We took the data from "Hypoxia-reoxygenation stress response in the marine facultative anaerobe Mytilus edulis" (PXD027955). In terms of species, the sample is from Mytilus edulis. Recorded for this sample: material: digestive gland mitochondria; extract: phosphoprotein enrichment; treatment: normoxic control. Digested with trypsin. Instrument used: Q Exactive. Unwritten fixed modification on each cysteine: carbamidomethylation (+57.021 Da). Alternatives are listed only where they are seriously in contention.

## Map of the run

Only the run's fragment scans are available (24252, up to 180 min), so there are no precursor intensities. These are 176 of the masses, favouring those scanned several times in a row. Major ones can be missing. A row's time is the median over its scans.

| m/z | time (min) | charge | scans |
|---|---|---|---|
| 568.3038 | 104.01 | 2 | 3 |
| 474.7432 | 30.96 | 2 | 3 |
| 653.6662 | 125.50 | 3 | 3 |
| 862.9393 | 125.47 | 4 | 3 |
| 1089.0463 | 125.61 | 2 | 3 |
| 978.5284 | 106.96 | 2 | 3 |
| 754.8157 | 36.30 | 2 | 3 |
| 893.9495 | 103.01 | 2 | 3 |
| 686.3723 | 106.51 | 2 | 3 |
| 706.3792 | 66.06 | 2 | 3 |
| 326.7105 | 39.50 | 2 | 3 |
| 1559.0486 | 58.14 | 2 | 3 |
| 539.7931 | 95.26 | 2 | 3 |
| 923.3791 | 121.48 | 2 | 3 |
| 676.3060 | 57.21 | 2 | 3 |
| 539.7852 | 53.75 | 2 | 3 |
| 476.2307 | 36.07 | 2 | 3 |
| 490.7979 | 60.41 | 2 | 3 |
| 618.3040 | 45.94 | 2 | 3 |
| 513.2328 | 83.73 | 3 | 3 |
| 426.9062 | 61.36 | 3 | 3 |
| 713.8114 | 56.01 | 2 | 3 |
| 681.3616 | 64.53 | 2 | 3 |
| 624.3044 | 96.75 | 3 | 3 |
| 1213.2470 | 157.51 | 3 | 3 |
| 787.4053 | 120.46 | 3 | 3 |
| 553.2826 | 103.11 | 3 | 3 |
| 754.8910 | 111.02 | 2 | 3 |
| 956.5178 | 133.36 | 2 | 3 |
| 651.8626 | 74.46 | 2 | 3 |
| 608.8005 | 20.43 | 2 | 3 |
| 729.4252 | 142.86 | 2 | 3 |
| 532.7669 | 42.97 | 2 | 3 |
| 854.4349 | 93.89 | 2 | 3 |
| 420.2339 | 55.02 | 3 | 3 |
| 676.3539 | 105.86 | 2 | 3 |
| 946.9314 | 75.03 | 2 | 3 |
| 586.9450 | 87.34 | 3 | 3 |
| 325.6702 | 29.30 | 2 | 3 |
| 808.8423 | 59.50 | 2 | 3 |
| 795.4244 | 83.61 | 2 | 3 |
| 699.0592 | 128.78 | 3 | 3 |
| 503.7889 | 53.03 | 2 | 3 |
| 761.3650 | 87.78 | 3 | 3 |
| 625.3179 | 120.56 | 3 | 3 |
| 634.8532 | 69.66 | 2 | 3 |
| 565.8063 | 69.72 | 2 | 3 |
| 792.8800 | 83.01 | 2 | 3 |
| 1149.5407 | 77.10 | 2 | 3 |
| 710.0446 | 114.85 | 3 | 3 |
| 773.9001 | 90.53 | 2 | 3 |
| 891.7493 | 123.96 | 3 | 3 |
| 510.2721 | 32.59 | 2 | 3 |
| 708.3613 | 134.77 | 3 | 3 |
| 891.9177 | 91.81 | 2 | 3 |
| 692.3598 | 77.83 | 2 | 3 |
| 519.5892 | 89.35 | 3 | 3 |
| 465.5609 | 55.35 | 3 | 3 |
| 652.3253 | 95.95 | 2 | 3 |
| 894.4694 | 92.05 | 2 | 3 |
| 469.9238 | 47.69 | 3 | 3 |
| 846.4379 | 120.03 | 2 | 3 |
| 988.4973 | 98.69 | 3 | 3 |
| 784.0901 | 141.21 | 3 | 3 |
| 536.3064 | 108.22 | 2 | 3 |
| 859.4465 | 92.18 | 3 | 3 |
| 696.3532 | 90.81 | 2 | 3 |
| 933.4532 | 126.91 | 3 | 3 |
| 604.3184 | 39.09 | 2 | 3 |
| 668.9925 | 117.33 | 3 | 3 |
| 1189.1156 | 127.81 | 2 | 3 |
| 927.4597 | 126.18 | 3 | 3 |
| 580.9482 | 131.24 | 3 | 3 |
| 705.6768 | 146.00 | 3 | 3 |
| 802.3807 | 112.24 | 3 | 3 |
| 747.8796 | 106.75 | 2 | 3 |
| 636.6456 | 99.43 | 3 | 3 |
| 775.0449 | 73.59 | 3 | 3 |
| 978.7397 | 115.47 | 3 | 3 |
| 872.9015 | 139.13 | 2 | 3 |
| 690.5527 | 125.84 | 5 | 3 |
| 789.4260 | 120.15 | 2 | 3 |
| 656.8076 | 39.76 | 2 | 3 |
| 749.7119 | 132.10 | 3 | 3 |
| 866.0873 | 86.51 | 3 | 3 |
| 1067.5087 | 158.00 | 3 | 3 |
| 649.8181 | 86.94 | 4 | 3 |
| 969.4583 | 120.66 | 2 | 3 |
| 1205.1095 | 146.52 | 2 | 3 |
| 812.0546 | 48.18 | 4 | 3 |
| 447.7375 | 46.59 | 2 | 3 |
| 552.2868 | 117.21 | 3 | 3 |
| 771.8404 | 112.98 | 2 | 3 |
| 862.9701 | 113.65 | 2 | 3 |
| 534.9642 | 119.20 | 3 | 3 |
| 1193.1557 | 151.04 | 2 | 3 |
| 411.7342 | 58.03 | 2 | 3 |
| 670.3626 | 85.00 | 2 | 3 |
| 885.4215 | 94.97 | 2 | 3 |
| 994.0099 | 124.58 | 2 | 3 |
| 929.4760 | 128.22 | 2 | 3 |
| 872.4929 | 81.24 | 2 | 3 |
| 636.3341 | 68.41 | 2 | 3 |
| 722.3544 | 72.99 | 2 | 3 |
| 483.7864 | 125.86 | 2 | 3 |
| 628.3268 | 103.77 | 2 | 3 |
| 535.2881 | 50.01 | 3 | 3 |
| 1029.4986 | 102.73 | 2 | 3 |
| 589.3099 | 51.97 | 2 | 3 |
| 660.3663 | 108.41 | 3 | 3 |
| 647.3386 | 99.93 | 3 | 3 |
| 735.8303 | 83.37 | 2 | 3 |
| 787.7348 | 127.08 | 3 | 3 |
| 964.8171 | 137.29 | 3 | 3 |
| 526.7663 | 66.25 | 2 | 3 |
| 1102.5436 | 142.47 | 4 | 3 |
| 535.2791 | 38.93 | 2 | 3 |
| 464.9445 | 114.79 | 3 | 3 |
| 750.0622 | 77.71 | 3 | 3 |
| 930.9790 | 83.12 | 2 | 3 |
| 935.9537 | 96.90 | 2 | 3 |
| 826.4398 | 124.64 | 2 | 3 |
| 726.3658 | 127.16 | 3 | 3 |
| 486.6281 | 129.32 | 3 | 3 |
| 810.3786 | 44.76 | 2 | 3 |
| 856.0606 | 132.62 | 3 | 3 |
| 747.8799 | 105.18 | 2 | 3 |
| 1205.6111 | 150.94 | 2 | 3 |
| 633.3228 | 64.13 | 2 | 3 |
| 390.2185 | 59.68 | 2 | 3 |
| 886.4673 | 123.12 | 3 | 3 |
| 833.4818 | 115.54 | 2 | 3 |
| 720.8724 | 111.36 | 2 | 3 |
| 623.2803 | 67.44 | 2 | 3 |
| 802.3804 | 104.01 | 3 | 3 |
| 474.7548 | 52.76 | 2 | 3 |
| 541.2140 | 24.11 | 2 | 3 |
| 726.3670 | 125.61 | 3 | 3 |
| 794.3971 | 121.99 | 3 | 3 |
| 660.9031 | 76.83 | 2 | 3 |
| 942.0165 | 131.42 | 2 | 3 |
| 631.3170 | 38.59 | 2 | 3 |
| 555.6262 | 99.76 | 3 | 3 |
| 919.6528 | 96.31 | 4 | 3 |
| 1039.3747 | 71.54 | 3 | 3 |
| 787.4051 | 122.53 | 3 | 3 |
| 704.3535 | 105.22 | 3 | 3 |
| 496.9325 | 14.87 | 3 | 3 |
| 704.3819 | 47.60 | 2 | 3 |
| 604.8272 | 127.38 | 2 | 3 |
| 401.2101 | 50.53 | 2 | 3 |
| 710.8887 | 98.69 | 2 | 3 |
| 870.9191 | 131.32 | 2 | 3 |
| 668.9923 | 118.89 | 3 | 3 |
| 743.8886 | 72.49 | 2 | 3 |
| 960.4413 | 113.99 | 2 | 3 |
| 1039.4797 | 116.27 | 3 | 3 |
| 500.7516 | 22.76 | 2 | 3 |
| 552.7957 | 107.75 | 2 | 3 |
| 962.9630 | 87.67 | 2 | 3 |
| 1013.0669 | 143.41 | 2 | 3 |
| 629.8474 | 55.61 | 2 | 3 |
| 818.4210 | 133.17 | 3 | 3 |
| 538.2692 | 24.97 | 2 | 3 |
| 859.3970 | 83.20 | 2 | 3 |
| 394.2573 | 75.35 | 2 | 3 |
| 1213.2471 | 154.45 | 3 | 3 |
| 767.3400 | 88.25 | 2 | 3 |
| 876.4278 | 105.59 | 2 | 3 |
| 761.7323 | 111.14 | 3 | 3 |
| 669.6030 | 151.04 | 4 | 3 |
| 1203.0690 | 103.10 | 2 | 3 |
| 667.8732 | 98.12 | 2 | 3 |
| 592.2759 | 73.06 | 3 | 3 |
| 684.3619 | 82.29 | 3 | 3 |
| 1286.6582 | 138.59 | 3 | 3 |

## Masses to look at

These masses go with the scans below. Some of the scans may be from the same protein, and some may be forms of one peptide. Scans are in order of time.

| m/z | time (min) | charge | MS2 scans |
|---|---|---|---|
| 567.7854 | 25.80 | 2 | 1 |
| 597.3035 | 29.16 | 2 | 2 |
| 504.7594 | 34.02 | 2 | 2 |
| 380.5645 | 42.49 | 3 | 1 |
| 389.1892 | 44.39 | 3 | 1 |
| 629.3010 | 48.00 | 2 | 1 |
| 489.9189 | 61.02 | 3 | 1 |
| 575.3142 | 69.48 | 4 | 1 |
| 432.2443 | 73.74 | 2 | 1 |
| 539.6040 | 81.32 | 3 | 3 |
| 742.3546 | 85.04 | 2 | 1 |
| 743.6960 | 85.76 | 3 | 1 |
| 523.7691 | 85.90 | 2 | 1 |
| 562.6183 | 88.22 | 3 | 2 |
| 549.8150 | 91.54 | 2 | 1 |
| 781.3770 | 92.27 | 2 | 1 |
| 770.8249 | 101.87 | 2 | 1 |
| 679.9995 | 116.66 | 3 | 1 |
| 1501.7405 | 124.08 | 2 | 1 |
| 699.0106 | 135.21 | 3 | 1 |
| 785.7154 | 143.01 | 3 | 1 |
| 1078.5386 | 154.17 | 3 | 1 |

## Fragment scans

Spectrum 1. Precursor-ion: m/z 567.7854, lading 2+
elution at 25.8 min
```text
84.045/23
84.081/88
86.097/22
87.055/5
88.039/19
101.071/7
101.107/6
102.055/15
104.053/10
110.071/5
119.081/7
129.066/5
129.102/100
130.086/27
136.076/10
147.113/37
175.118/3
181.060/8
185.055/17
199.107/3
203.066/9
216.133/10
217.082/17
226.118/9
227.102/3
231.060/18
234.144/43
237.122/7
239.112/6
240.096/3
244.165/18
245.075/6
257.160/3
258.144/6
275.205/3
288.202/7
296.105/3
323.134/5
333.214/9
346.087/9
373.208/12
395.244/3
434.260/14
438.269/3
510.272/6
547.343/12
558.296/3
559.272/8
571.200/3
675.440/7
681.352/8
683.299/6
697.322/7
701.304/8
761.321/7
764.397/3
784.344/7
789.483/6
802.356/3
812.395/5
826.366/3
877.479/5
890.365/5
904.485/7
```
Peak labels: [(84.081, "imm(K-NH3)"), (86.097, "imm(L/I)"), (87.055, "imm(N)"), (88.039, "a_1"), (101.107, "imm(K)"), (129.102, "y_1-H2O"), (130.086, "y_1-NH3"), (147.113, "y_1"), (203.066, "a_2"), (216.133, "y_2-H2O"), (231.060, "b_2"), (234.144, "y_2"), (333.214, "y_3"), (346.087, "b_3"), (395.244, "y_7^2+"), (434.260, "y_4"), (510.272, "y_9^2+"), (547.343, "y_5"), (559.272, "precursor-NH3^2+"), (571.200, "b_5-NH3"), (675.440, "y_6"), (683.299, "b_6-H2O"), (701.304, "b_6"), (784.344, "b_7-H2O"), (789.483, "y_7"), (802.356, "b_7")]
Likeliest peptide: DDDNKLTVSK (confidence 99%)

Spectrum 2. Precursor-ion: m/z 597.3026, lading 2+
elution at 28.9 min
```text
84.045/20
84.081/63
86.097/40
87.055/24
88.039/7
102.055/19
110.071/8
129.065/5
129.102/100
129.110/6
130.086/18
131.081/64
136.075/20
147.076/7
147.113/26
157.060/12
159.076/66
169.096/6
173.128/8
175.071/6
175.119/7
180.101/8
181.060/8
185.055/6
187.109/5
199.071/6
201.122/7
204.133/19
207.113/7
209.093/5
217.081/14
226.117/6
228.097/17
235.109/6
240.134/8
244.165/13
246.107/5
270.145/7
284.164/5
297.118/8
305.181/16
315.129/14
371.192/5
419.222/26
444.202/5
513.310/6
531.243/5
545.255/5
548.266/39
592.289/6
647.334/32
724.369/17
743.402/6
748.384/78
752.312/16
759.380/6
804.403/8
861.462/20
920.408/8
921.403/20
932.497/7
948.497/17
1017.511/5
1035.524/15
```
Peak labels: [(84.045, "imm(E-H2O)"), (84.081, "imm(K-NH3)"), (86.097, "imm(L/I)"), (87.055, "imm(N)"), (102.055, "imm(E)"), (129.102, "y_1-H2O"), (130.086, "y_1-NH3"), (131.081, "a_2"), (147.076, "SS-CO internal"), (147.113, "y_1"), (157.060, "SS-H2O internal"), (159.076, "b_2"), (173.128, "SL-CO internal"), (175.071, "SS internal"), (187.109, "y_2-NH3"), (201.122, "SL internal"), (204.133, "y_2"), (228.097, "b_3-H2O"), (246.107, "b_3"), (305.181, "y_3"), (315.129, "b_4-H2O"), (419.222, "y_4"), (531.243, "y_5-NH3"), (548.266, "y_5"), (647.334, "y_6"), (748.384, "y_7"), (861.462, "y_8"), (948.497, "y_9"), (1017.511, "y_10-H2O"), (1035.524, "y_10")]
Likeliest peptide: SASSLTVENTGK (confidence 99%)

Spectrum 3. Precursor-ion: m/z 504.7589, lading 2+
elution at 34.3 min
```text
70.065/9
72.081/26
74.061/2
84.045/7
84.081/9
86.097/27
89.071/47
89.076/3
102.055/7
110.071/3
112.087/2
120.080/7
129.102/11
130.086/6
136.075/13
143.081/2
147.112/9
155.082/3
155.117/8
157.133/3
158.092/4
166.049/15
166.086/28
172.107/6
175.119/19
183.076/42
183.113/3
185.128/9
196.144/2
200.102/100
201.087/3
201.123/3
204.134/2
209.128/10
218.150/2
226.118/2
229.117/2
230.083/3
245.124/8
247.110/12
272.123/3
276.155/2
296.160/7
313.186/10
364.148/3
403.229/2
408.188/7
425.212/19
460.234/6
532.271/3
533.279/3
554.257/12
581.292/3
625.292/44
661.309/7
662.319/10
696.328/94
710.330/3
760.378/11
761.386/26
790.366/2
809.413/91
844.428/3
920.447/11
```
Peak labels: [(84.045, "imm(E-H2O)"), (86.097, "imm(L/I)"), (102.055, "imm(E)"), (112.087, "imm(R-NH3)"), (136.075, "imm(Y)"), (143.081, "AA internal"), (157.133, "IA-CO internal"), (158.092, "y_1-NH3"), (172.107, "a_2"), (175.119, "y_1"), (183.076, "b_2-NH3"), (185.128, "IA internal"), (200.102, "b_2"), (201.087, "AE internal"), (245.124, "y_2-NH3"), (272.123, "AAE internal"), (296.160, "b_3-NH3"), (313.186, "b_3"), (364.148, "AEY internal"), (408.188, "y_3-NH3"), (425.212, "y_3"), (460.234, "y_8-H2O^2+"), (554.257, "y_4"), (625.292, "y_5"), (696.328, "y_6"), (809.413, "y_7"), (920.447, "y_8-NH3")]
Likeliest peptide: AQIAAEYSR (confidence 99%)

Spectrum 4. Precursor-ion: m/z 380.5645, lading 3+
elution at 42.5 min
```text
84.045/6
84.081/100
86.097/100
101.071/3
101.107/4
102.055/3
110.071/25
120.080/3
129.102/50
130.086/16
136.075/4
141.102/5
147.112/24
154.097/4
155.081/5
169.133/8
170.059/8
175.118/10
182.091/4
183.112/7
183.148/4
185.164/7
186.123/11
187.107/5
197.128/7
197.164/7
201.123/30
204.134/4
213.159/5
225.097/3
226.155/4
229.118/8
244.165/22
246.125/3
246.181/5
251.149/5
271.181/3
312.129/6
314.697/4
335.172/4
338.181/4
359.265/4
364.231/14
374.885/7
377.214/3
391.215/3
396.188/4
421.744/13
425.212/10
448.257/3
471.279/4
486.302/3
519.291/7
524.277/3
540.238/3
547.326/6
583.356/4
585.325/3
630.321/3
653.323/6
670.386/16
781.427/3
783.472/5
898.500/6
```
Peak labels: [(84.081, "imm(K-NH3)"), (86.097, "imm(L/I)"), (101.107, "a_1"), (110.071, "imm(H)"), (129.102, "y_1-H2O"), (130.086, "y_1-NH3"), (147.112, "y_1"), (246.181, "y_2"), (312.129, "SSH internal"), (338.181, "SHL internal"), (359.265, "y_3"), (374.885, "precursor-NH3^3+"), (391.215, "b_7^2+"), (425.212, "ISSH internal"), (583.356, "y_5"), (670.386, "y_6"), (781.427, "b_7"), (783.472, "y_7"), (898.500, "y_8")]
Likeliest peptide: KIDISSHLVK (confidence 99%)

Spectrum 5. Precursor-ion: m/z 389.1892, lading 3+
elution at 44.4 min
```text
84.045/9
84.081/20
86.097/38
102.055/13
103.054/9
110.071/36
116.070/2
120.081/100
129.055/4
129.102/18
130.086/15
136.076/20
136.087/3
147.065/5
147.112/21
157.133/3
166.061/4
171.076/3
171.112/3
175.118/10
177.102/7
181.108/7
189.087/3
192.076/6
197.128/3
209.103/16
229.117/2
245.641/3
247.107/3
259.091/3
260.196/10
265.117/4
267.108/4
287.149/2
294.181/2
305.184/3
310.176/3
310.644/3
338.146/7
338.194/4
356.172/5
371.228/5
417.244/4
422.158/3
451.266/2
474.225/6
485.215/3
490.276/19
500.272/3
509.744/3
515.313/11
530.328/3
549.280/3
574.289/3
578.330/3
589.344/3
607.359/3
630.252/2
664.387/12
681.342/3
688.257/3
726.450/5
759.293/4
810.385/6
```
Peak labels: [(84.045, "imm(E-H2O)"), (84.081, "imm(K-NH3)"), (86.097, "imm(L/I)"), (102.055, "imm(E)"), (110.071, "imm(H)"), (120.081, "imm(F)"), (129.102, "y_1-H2O"), (130.086, "y_1-NH3"), (136.076, "imm(Y)"), (147.112, "y_1"), (181.108, "AH-CO internal"), (209.103, "AH internal"), (259.091, "EE internal"), (260.196, "y_2"), (267.108, "HE internal"), (338.146, "AHE internal"), (356.172, "b_3"), (371.228, "y_3-H2O"), (422.158, "EYE internal"), (474.225, "y_7^2+"), (485.215, "b_4"), (500.272, "y_4-H2O"), (509.744, "y_8^2+"), (681.342, "y_5"), (810.385, "y_6")]
Likeliest peptide: FAHEYEELK (confidence 99%)

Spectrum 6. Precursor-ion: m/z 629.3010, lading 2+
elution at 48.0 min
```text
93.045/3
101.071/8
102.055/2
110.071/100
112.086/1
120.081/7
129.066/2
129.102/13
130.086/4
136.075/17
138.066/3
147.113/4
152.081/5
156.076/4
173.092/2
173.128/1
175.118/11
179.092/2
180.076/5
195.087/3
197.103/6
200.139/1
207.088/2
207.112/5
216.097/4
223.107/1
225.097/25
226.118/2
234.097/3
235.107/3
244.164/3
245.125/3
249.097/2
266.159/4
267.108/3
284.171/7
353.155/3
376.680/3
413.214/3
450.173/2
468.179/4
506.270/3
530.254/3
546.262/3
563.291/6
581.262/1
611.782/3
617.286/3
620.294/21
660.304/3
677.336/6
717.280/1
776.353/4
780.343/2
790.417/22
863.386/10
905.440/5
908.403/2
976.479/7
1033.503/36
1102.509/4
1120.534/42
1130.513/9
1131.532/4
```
Peak labels: [(101.071, "GA-CO internal"), (110.071, "imm(H)"), (112.086, "imm(R-NH3)"), (120.081, "imm(F)"), (129.066, "GA internal"), (175.118, "y_1"), (197.103, "a_2"), (207.088, "b_2-H2O"), (207.112, "FS-CO internal"), (216.097, "SGA internal"), (225.097, "b_2"), (235.107, "FS internal"), (245.125, "y_2-NH3"), (353.155, "b_4"), (450.173, "b_5-H2O"), (468.179, "b_5"), (506.270, "y_4"), (546.262, "y_5-NH3"), (563.291, "y_5"), (581.262, "b_6"), (620.294, "precursor-H2O^2+"), (660.304, "y_6-NH3"), (677.336, "y_6"), (790.417, "y_7"), (905.440, "y_8"), (976.479, "y_9"), (1033.503, "y_10"), (1120.534, "y_11")]
Likeliest peptide: HSGADLNGPFSR (confidence 99%)

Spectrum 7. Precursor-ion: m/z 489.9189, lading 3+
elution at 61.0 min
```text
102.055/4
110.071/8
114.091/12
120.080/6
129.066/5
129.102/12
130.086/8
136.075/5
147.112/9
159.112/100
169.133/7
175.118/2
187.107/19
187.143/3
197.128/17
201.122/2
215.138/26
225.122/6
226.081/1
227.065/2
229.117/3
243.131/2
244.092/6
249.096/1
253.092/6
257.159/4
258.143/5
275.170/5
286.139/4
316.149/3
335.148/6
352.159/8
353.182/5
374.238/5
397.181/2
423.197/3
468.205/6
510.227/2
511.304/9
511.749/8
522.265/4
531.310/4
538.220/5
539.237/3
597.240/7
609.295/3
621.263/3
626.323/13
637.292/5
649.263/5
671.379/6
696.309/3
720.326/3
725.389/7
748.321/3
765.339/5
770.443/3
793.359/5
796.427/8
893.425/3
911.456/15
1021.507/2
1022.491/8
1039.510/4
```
Peak labels: [(102.055, "imm(E)"), (110.071, "imm(H)"), (129.102, "y_1-H2O"), (130.086, "y_1-NH3"), (147.112, "y_1"), (159.112, "a_2"), (187.107, "b_2"), (201.122, "VE-CO internal"), (215.138, "EI-CO internal"), (225.122, "EI-H2O internal"), (229.117, "VE internal"), (243.131, "EI internal"), (244.092, "QD internal"), (253.092, "DH internal"), (257.159, "y_2-H2O"), (258.143, "y_2-NH3"), (275.170, "y_2"), (286.139, "DAV internal"), (316.149, "b_3"), (352.159, "VDH internal"), (374.238, "y_3"), (423.197, "AVDH internal"), (511.749, "y_9-NH3^2+"), (609.295, "y_5-NH3"), (626.323, "y_5"), (725.389, "y_6"), (796.427, "y_7"), (911.456, "y_8"), (1021.507, "y_9-H2O"), (1022.491, "y_9-NH3"), (1039.510, "y_9")]
Likeliest peptide: SVEIQDAVDHVQK (confidence 99%)

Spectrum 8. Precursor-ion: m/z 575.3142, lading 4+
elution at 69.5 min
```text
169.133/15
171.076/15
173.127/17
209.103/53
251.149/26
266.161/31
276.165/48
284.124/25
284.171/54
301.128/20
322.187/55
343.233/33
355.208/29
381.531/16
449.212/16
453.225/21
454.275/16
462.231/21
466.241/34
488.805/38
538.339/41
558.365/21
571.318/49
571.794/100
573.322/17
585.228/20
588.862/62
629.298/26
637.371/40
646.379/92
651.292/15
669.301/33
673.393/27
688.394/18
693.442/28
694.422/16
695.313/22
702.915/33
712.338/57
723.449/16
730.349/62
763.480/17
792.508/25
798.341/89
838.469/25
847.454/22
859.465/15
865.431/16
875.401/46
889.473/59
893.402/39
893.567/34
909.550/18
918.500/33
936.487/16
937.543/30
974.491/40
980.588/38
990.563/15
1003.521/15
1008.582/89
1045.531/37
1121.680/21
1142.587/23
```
Peak labels: [(266.161, "y_2-H2O"), (284.171, "y_2"), (355.208, "y_3"), (449.212, "b_4-NH3"), (454.275, "y_4"), (466.241, "b_4"), (488.805, "y_9^2+"), (538.339, "y_10^2+"), (588.862, "y_11^2+"), (629.298, "b_5"), (637.371, "y_12-H2O^2+"), (646.379, "y_12^2+"), (702.915, "y_13^2+"), (712.338, "b_6-H2O"), (730.349, "b_6"), (763.480, "y_7"), (875.401, "b_7-H2O"), (893.402, "b_7")]
Likeliest peptide: NTLHYTYLDTVGRPVIVAHK at M+1 (confidence 99%)

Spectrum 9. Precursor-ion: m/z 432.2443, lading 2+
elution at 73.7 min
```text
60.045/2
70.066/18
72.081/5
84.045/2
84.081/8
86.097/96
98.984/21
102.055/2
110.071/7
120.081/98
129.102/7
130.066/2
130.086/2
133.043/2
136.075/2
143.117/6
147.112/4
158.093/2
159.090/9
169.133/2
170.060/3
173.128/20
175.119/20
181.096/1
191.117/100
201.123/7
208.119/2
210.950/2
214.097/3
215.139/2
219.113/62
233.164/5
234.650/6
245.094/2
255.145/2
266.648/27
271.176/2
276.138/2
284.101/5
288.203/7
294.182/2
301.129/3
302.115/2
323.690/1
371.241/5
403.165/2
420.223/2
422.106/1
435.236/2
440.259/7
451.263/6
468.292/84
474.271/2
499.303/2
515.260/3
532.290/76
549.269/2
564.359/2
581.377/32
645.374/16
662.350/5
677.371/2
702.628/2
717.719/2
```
Peak labels: [(70.066, "imm(P)"), (86.097, "imm(L/I)"), (120.081, "imm(F)"), (158.093, "y_1-NH3"), (175.119, "y_1"), (191.117, "a_2"), (219.113, "b_2"), (234.650, "y_4-CH4SO^2+"), (245.094, "PM[Oxidation] internal"), (266.648, "y_4^2+"), (271.176, "y_2-NH3"), (288.203, "y_2"), (371.241, "y_3-CH4SO"), (435.236, "y_3"), (468.292, "y_4-CH4SO"), (515.260, "y_4-NH3"), (532.290, "y_4"), (581.377, "y_5-CH4SO"), (645.374, "y_5")]
Likeliest peptide: AFLPM[Oxidation]IR (confidence 99%)

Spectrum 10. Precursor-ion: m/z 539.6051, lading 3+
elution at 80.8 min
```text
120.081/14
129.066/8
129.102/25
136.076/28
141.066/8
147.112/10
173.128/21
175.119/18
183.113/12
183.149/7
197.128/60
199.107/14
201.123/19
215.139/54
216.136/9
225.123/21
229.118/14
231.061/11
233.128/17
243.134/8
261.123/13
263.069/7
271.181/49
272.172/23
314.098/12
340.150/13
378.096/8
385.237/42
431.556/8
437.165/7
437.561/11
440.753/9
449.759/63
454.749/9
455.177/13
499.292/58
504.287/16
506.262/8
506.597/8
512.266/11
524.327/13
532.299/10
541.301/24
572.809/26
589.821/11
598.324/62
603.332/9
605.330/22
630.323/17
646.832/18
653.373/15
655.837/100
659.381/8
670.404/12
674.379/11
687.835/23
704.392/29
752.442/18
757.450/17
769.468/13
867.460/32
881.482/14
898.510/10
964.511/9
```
Peak labels: [(175.119, "y_1"), (201.123, "LD-CO internal"), (215.139, "a_2"), (225.123, "b_2-H2O"), (229.118, "LD internal"), (231.061, "DD internal"), (243.134, "b_2"), (263.069, "DM[Oxidation] internal"), (271.181, "y_4^2+"), (272.172, "y_2"), (340.150, "b_3-H2O"), (378.096, "DDM[Oxidation] internal"), (385.237, "y_6^2+"), (440.753, "y_7-H2O^2+"), (449.759, "y_7^2+"), (455.177, "b_4-H2O"), (499.292, "y_8^2+"), (524.327, "y_4-NH3"), (572.809, "y_9^2+"), (598.324, "y_10-CH4SO^2+"), (630.323, "y_10^2+"), (653.373, "y_5-NH3"), (655.837, "y_11-CH4SO^2+"), (670.404, "y_5"), (687.835, "y_11^2+"), (752.442, "y_6-NH3"), (769.468, "y_6"), (881.482, "y_7-NH3"), (898.510, "y_7")]
Likeliest peptide: ELDDM[Oxidation]VEVELRPR (confidence 99%)

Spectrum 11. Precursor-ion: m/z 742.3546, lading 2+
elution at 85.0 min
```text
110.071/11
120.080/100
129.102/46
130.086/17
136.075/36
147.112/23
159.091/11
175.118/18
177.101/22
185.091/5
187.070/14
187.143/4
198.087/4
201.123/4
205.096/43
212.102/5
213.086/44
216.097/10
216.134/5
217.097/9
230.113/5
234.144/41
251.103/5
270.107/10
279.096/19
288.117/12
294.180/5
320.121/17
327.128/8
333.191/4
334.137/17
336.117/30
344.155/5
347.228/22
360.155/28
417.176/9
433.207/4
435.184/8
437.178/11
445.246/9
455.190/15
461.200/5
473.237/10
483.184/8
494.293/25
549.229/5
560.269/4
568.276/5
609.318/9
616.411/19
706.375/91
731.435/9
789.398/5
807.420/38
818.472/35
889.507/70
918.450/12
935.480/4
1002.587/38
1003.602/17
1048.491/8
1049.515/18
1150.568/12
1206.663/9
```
Peak labels: [(120.080, "imm(F)"), (129.102, "y_1-H2O"), (130.086, "y_1-NH3"), (147.112, "y_1"), (177.101, "a_2"), (185.091, "PD-CO internal"), (187.070, "GE internal"), (198.087, "TN-H2O internal"), (201.123, "LS internal"), (205.096, "b_2"), (212.102, "QT-H2O internal"), (213.086, "PD internal"), (216.097, "TN internal"), (216.134, "y_2-H2O"), (230.113, "QT internal"), (234.144, "y_2"), (270.107, "GET-H2O internal"), (288.117, "GET internal"), (334.137, "b_3"), (344.155, "TNQ internal"), (347.228, "y_3"), (360.155, "PDF internal"), (417.176, "b_4-H2O"), (435.184, "b_4"), (461.200, "TPDF internal"), (473.237, "PDFL internal"), (494.293, "y_4"), (549.229, "b_5"), (560.269, "PDFLS internal"), (609.318, "y_5"), (706.375, "y_6"), (807.420, "y_7"), (918.450, "y_8-NH3"), (935.480, "y_8"), (1049.515, "y_9"), (1150.568, "y_10")]
Likeliest peptide: FGETNQTPDFLSK (confidence 99%)

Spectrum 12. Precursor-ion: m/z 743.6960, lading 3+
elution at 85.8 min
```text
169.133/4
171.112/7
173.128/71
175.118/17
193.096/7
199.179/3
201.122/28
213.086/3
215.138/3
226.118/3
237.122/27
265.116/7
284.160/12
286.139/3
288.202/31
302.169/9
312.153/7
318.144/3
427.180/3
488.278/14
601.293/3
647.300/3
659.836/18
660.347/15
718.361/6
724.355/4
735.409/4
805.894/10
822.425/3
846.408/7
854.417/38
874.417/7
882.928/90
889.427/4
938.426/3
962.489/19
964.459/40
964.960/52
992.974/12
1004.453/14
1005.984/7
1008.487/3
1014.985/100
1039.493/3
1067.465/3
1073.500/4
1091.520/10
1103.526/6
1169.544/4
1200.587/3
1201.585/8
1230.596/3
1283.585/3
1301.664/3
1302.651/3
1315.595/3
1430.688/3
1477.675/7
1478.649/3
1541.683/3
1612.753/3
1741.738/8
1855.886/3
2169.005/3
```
Peak labels: [(173.128, "a_2"), (175.118, "y_1"), (201.122, "b_2"), (237.122, "TY-CO internal"), (265.116, "TY internal"), (284.160, "b_3-H2O"), (288.202, "y_2"), (302.169, "b_3"), (318.144, "YGP internal"), (488.278, "y_4"), (601.293, "b_6-H2O"), (659.836, "y_11^2+"), (718.361, "y_6"), (724.355, "y_12^2+"), (805.894, "y_13^2+"), (854.417, "y_14^2+"), (874.417, "y_15-NH3^2+"), (882.928, "y_15^2+"), (962.489, "y_8"), (964.459, "y_16^2+"), (964.960, "y_16^2+ M+1"), (1005.984, "y_17-H2O^2+"), (1014.985, "y_17^2+"), (1091.520, "y_9"), (1230.596, "y_10-NH3"), (1430.688, "y_12-NH3"), (1612.753, "b_14")]
Likeliest peptide: TVTYGPYEAREPFTEAELR (confidence 99%)

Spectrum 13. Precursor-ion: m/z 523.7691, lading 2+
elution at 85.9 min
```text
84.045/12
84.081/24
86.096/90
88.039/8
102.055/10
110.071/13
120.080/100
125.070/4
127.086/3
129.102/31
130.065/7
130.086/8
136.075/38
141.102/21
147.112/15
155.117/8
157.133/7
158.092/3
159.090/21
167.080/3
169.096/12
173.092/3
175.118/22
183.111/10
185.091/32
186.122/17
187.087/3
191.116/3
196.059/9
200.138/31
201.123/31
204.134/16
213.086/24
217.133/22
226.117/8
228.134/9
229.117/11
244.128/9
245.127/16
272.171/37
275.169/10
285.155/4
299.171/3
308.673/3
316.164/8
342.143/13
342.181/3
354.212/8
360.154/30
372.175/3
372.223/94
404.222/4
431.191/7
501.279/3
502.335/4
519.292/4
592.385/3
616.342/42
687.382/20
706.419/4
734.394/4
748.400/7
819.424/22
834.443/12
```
Peak labels: [(84.081, "imm(K-NH3)"), (88.039, "a_1"), (120.080, "imm(F)"), (129.102, "y_1-H2O"), (130.086, "y_1-NH3"), (141.102, "AP-CO internal"), (147.112, "y_1"), (169.096, "AP internal"), (185.091, "a_2"), (186.122, "y_2-H2O"), (204.134, "y_2"), (213.086, "b_2"), (217.133, "PF-CO internal"), (226.117, "PAG internal"), (245.127, "PF internal"), (275.169, "y_3"), (308.673, "y_6^2+"), (316.164, "PFA internal"), (342.143, "b_3-H2O"), (342.181, "PFP internal"), (354.212, "y_4-H2O"), (360.154, "b_3"), (372.223, "y_4"), (431.191, "b_4"), (519.292, "y_5"), (616.342, "y_6"), (687.382, "y_7"), (834.443, "y_8")]
Likeliest peptide: DPFAPFPAGK (confidence 99%)

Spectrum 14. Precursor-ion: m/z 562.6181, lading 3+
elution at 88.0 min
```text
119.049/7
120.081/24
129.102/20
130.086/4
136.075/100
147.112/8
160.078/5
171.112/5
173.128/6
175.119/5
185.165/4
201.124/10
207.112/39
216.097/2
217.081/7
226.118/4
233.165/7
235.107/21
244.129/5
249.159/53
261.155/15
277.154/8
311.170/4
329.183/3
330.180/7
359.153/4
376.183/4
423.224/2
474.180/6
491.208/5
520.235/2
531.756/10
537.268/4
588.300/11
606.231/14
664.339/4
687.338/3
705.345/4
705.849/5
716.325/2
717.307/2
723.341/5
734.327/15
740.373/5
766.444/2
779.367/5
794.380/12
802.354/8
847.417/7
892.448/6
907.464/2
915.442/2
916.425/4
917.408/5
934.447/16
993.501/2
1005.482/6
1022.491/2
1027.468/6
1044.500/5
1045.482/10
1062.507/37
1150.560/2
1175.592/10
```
Peak labels: [(120.081, "imm(F)"), (129.102, "y_1-H2O"), (130.086, "y_1-NH3"), (136.075, "imm(Y)"), (147.112, "y_1"), (171.112, "IG internal"), (173.128, "LS-CO internal"), (201.124, "LS internal"), (207.112, "SF-CO internal"), (216.097, "GAS internal"), (235.107, "SF internal"), (244.129, "y_2-NH3"), (249.159, "a_2"), (261.155, "y_2"), (277.154, "b_2"), (329.183, "IGAS internal"), (359.153, "y_3-NH3"), (376.183, "y_3"), (474.180, "y_4-NH3"), (491.208, "y_4"), (531.756, "y_10^2+"), (588.300, "y_11^2+"), (606.231, "y_5"), (705.345, "y_13^2+"), (705.849, "y_13^2+ M+1"), (716.325, "y_6-H2O"), (717.307, "y_6-NH3"), (734.327, "y_6"), (847.417, "y_7"), (916.425, "y_8-H2O"), (934.447, "y_8"), (1005.482, "y_9"), (1044.500, "y_10-H2O"), (1045.482, "y_10-NH3"), (1062.507, "y_10"), (1175.592, "y_11")]
Likeliest peptide: YLSFIGASIKDDDNK (confidence 99%)

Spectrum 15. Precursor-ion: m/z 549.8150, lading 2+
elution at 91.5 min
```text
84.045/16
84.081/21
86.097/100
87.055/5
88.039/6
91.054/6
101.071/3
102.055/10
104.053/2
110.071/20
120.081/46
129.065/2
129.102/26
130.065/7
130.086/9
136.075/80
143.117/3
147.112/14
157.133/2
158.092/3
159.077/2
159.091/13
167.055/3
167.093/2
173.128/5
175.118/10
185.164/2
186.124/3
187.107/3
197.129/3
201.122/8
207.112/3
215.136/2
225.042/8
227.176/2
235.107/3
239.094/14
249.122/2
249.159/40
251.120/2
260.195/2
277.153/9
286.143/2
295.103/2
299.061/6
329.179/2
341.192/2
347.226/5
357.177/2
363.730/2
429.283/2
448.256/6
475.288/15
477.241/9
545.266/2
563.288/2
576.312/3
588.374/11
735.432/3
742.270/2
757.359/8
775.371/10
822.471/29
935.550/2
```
Against scan 14, the neutral mass is about 587.22 Da lighter. The peaks in common include that scan's b_2 and y_1. Moved by the same mass: scan 14's y_7 to 260.195 (y_2 here), y_8 to 347.226 (y_3 here), y_10 to 475.288 (y_5 here), y_11 to 588.374 (y_6 here).
Peak labels: [(84.081, "imm(K-NH3)"), (86.097, "imm(L/I)"), (101.071, "GA-CO internal"), (120.081, "imm(F)"), (129.065, "GA internal"), (129.102, "y_1-H2O"), (130.086, "y_1-NH3"), (136.075, "imm(Y)"), (147.112, "y_1"), (159.077, "AS internal"), (173.128, "LS-CO internal"), (201.122, "LS internal"), (207.112, "SF-CO internal"), (235.107, "SF internal"), (249.159, "a_2"), (260.195, "y_2"), (277.153, "b_2"), (329.179, "IGAS internal"), (347.226, "y_3"), (475.288, "y_5"), (588.374, "y_6"), (735.432, "y_7"), (822.471, "y_8"), (935.550, "y_9")]
Likeliest peptide: YLSFIGASIK (confidence 99%)

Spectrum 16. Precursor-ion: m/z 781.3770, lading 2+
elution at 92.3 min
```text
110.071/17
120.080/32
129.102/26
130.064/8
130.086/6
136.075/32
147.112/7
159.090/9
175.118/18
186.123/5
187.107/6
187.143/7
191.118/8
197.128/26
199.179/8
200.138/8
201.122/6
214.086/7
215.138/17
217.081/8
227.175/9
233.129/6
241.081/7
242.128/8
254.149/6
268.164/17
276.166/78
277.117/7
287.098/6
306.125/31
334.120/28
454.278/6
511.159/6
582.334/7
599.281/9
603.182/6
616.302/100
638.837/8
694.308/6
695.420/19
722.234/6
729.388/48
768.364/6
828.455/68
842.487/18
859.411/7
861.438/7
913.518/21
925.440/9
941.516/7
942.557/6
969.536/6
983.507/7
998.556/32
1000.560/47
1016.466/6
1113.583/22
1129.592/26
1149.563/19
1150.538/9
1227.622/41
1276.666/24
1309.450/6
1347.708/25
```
Peak labels: [(159.090, "imm(W)"), (175.118, "y_1"), (217.081, "DT internal"), (276.166, "y_2"), (287.098, "NDG internal"), (306.125, "a_2"), (334.120, "b_2"), (599.281, "y_5-NH3"), (603.182, "b_5-NH3"), (616.302, "y_5"), (729.388, "y_6"), (768.364, "b_7-CH4SO"), (828.455, "y_7"), (998.556, "y_9"), (1113.583, "y_10"), (1227.622, "y_11")]
Likeliest peptide: M[Oxidation]WNDGIVLPQDTR at M+1 (confidence 85%); or MW[Oxidation]NDGIVLPQDTR at M+1 (confidence 15%)
The site of the modification is ambiguous.

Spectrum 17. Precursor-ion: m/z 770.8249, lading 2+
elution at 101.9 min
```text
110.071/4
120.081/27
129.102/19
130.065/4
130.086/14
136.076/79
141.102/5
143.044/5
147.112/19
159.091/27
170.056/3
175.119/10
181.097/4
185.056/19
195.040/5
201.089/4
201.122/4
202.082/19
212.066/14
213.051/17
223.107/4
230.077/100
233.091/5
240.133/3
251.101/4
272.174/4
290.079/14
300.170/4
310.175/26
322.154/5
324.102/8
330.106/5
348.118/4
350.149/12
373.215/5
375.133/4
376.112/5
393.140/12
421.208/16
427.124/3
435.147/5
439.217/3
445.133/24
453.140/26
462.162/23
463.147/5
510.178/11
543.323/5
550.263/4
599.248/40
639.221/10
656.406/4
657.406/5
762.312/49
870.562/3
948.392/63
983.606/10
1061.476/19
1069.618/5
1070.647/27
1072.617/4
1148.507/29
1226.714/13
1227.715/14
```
Peak labels: [(129.102, "y_1-H2O"), (130.086, "y_1-NH3"), (136.076, "imm(Y)"), (147.112, "y_1"), (159.091, "imm(W)"), (201.122, "SI internal"), (202.082, "a_2"), (212.066, "b_2-H2O"), (213.051, "b_2-NH3"), (223.107, "YS-CO internal"), (230.077, "b_2"), (233.091, "YS-H2O internal"), (251.101, "YS internal"), (272.174, "IW-CO internal"), (290.079, "CE internal"), (300.170, "IW internal"), (310.175, "y_2"), (322.154, "WY-CO internal"), (324.102, "YC internal"), (350.149, "WY internal"), (375.133, "b_3-H2O"), (376.112, "b_3-NH3"), (393.140, "b_3"), (421.208, "y_3-H2O"), (439.217, "y_3"), (453.140, "YCE internal"), (462.162, "b_4-H2O"), (463.147, "b_4-NH3"), (510.178, "WYC internal"), (550.263, "YSIW internal"), (599.248, "y_4"), (639.221, "WYCE internal"), (762.312, "y_5"), (948.392, "y_6"), (1061.476, "y_7"), (1148.507, "y_8")]
Likeliest peptide: DNYSIWYCEYK (confidence 99%)

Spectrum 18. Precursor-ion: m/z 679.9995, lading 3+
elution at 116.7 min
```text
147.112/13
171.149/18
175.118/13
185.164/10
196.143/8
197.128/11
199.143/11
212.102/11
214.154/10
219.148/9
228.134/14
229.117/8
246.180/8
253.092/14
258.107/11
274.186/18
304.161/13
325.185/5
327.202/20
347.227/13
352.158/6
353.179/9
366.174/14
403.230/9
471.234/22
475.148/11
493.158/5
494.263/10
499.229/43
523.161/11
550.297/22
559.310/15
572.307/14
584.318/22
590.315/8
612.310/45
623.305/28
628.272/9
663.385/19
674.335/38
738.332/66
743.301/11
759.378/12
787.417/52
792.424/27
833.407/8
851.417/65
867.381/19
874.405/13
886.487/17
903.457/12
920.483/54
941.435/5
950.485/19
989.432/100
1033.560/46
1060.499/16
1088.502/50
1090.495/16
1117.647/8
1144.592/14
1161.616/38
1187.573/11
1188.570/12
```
Peak labels: [(147.112, "y_1"), (171.149, "VV-CO internal"), (199.143, "VV internal"), (219.148, "a_2"), (229.117, "ID internal"), (246.180, "y_2"), (253.092, "DH internal"), (347.227, "y_3"), (352.158, "VDH internal"), (366.174, "DHI internal"), (471.234, "a_4"), (493.158, "DEM[Oxidation]T internal"), (494.263, "y_4"), (499.229, "b_4"), (559.310, "y_5-CH4SO"), (584.318, "a_5"), (612.310, "b_5"), (623.305, "y_5"), (674.335, "y_6-CH4SO"), (738.332, "y_6"), (759.378, "b_6"), (787.417, "y_7-CH4SO"), (833.407, "y_7-H2O"), (851.417, "y_7"), (874.405, "b_7"), (886.487, "y_8-CH4SO"), (950.485, "y_8"), (989.432, "b_8"), (1088.502, "b_9"), (1187.573, "b_10"), (1188.570, "b_10 M+1")]
Likeliest peptide: FVDHIFDDVVIDEM[Oxidation]TVK (confidence 99%)

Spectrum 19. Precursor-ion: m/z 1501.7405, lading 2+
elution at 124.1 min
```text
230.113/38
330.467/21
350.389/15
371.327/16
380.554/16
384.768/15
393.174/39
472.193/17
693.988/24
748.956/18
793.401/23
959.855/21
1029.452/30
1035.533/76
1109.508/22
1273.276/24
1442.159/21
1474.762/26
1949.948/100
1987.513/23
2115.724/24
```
Peak labels: [(230.113, "b_2"), (393.174, "b_3"), (793.401, "y_13-NH3^2+"), (1035.533, "y_9"), (1474.762, "y_12"), (1949.948, "y_16")]
Likeliest peptide: TQYLLGYNVPSYQYLYNQGNQYALK at M+1 (confidence 55%)

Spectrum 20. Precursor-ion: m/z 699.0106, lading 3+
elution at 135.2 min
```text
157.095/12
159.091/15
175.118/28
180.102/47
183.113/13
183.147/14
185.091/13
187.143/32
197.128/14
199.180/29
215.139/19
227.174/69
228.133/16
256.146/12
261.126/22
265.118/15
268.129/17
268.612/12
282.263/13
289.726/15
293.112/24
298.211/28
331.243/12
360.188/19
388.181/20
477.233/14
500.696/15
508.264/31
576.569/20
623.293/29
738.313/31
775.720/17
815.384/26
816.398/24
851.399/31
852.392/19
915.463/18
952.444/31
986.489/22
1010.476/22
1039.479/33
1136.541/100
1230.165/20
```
Peak labels: [(159.091, "imm(W)"), (175.118, "y_1"), (265.118, "a_2"), (293.112, "b_2"), (388.181, "b_3-H2O"), (477.233, "b_4"), (508.264, "y_3"), (623.293, "y_4"), (738.313, "y_5"), (851.399, "y_6"), (952.444, "y_7"), (1039.479, "y_8"), (1136.541, "y_9")]
Likeliest peptide: EYIASQGPIPSTIDDFWR (confidence 99%)

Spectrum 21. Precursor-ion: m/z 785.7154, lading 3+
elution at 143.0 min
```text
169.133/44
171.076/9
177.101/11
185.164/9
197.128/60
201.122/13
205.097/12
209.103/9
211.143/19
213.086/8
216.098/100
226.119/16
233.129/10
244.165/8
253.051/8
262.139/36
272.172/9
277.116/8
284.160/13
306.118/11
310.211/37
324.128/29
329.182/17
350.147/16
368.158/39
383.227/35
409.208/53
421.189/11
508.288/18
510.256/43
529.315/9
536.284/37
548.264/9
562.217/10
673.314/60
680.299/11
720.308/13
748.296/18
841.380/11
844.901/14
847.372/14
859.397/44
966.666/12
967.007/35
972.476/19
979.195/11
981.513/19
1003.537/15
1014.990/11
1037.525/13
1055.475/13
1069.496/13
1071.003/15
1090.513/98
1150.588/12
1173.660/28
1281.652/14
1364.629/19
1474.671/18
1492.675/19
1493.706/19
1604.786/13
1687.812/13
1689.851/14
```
Peak labels: [(216.098, "b_2"), (262.139, "y_2"), (324.128, "DAH internal"), (329.182, "b_3"), (409.208, "y_3"), (510.256, "y_4"), (673.314, "y_5"), (841.380, "y_6-H2O"), (859.397, "y_6"), (972.476, "y_7"), (1090.513, "b_10-NH3")]
Likeliest peptide: TNLVDAHIQDFELWYTFDK (confidence 99%)

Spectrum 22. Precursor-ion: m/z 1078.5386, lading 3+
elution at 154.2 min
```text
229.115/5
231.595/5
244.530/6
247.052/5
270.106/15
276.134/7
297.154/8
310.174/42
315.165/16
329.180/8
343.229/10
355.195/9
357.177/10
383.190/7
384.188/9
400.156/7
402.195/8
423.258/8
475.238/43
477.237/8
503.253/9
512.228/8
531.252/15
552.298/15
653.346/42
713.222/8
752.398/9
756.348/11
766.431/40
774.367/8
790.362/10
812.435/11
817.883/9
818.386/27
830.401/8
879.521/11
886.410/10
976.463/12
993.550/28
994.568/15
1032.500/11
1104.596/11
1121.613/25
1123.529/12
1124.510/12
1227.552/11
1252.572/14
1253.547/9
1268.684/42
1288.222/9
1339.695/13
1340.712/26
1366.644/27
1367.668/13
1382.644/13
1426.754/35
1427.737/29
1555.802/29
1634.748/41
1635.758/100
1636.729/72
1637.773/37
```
Peak labels: [(329.180, "a_4"), (357.177, "b_4"), (475.238, "y_3"), (817.883, "y_13^2+"), (818.386, "y_13^2+ M+1"), (976.463, "y_7"), (1123.529, "y_8"), (1252.572, "y_9"), (1634.748, "y_13"), (1635.758, "y_13 M+1")]
Likeliest peptide: IGEGLWGVINNAGFGIPGDIEFCLLDHYR at M+1 (confidence 70%); or IGEGLWGVINN[Deamidated]AGFGIPGDIEFCLLDHYR (confidence 10%); or IGEGLWGVIN[Deamidated]NAGFGIPGDIEFCLLDHYR (confidence 10%)
The extra dalton could be deamidation or an isotope peak.

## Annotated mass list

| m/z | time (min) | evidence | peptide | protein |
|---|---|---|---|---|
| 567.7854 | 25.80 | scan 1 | DDDNKLTVSK | Dolichyl-diphosphooligosaccharide--protein glycosyltransferase subunit 1 (A0A8S3R481) |
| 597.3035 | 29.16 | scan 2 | SASSLTVENTGK | Dolichyl-diphosphooligosaccharide--protein glycosyltransferase subunit 1 (A0A8S3R481) |
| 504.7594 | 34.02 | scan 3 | AQIAAEYSR | Elongation factor 1-gamma (A0A8S3TL22) |
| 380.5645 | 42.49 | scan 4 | KIDISSHLVK | Dolichyl-diphosphooligosaccharide--protein glycosyltransferase subunit 1 (A0A8S3R481) |
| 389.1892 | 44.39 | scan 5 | FAHEYEELK | Protein-tyrosine-phosphatase (A0A8S3TI27) |
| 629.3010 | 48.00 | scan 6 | HSGADLNGPFSR | Dolichyl-diphosphooligosaccharide--protein glycosyltransferase subunit 1 (A0A8S3R481) |
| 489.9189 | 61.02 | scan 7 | SVEIQDAVDHVQK | E1.1.1.30 (A0A8S3VJH1) |
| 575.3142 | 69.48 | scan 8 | NTLHYTYLDTVGRPVIVAHK at M+1 | Dolichyl-diphosphooligosaccharide--protein glycosyltransferase subunit 1 (A0A8S3R481) |
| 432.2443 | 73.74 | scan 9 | AFLPM[Oxidation]IR | E1.1.1.30 (A0A8S3VJH1) |
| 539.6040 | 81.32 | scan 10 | ELDDM[Oxidation]VEVELRPR | Dolichyl-diphosphooligosaccharide--protein glycosyltransferase subunit 1 (A0A8S3R481) |
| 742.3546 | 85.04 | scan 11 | FGETNQTPDFLSK | Elongation factor 1-gamma (A0A8S3TL22) |
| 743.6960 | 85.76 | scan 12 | TVTYGPYEAREPFTEAELR | Dolichyl-diphosphooligosaccharide--protein glycosyltransferase subunit 1 (A0A8S3R481) |
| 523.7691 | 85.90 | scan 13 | DPFAPFPAGK | Elongation factor 1-gamma (A0A8S3TL22) |
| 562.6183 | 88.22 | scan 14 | YLSFIGASIKDDDNK | Dolichyl-diphosphooligosaccharide--protein glycosyltransferase subunit 1 (A0A8S3R481) |
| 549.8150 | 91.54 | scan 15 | YLSFIGASIK | Dolichyl-diphosphooligosaccharide--protein glycosyltransferase subunit 1 (A0A8S3R481) |
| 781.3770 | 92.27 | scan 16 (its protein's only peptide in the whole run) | M[Oxidation]WNDGIVLPQDTR at M+1 (site uncertain) | methylcrotonoyl-CoA carboxylase (A0A8S3QJ40) (rests on one peptide) |
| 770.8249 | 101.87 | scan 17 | DNYSIWYCEYK | Elongation factor 1-gamma (A0A8S3TL22) |
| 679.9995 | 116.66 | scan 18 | FVDHIFDDVVIDEM[Oxidation]TVK | Dolichyl-diphosphooligosaccharide--protein glycosyltransferase subunit 1 (A0A8S3R481) |
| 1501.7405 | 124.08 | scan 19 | TQYLLGYNVPSYQYLYNQGNQYALK at M+1 (uncertain) | Dolichyl-diphosphooligosaccharide--protein glycosyltransferase subunit 1 (A0A8S3R481), if the peptide is right |
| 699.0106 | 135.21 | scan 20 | EYIASQGPIPSTIDDFWR | Protein-tyrosine-phosphatase (A0A8S3TI27) |
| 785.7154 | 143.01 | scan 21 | TNLVDAHIQDFELWYTFDK | Dolichyl-diphosphooligosaccharide--protein glycosyltransferase subunit 1 (A0A8S3R481) |
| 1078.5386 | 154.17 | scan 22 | IGEGLWGVINNAGFGIPGDIEFCLLDHYR at M+1 (uncertain) | E1.1.1.30 (A0A8S3VJH1) |

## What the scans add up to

- Scans 1, 2, 4, 6, 8, 10, 12, 14, 15, 18 and 21: 11 peptides of Dolichyl-diphosphooligosaccharide--protein glycosyltransferase subunit 1 (MEDL_18296, A0A8S3R481). These scans cover residues 594-615, 632-651, 733-751, 788-799, 842-854, 890-906 and 929-967 of its 1088 residues. Scan 19 may belong here too.
- Scans 3, 11, 13 and 17: 4 peptides of Elongation factor 1-gamma (MEDL_43328, A0A8S3TL22). These scans cover residues 18-26, 36-48, 265-274 and 304-314 of its 408 residues.
- Scans 5 and 20: 2 peptides of Protein-tyrosine-phosphatase (MEDL_45796, A0A8S3TI27). These scans cover residues 432-440 and 507-524 of its 796 residues.
- Scans 7, 9 and 22: 3 peptides of E1.1.1.30 (MEDL_68678, A0A8S3VJH1). These scans cover residues 118-159 and 175-181 of its 366 residues.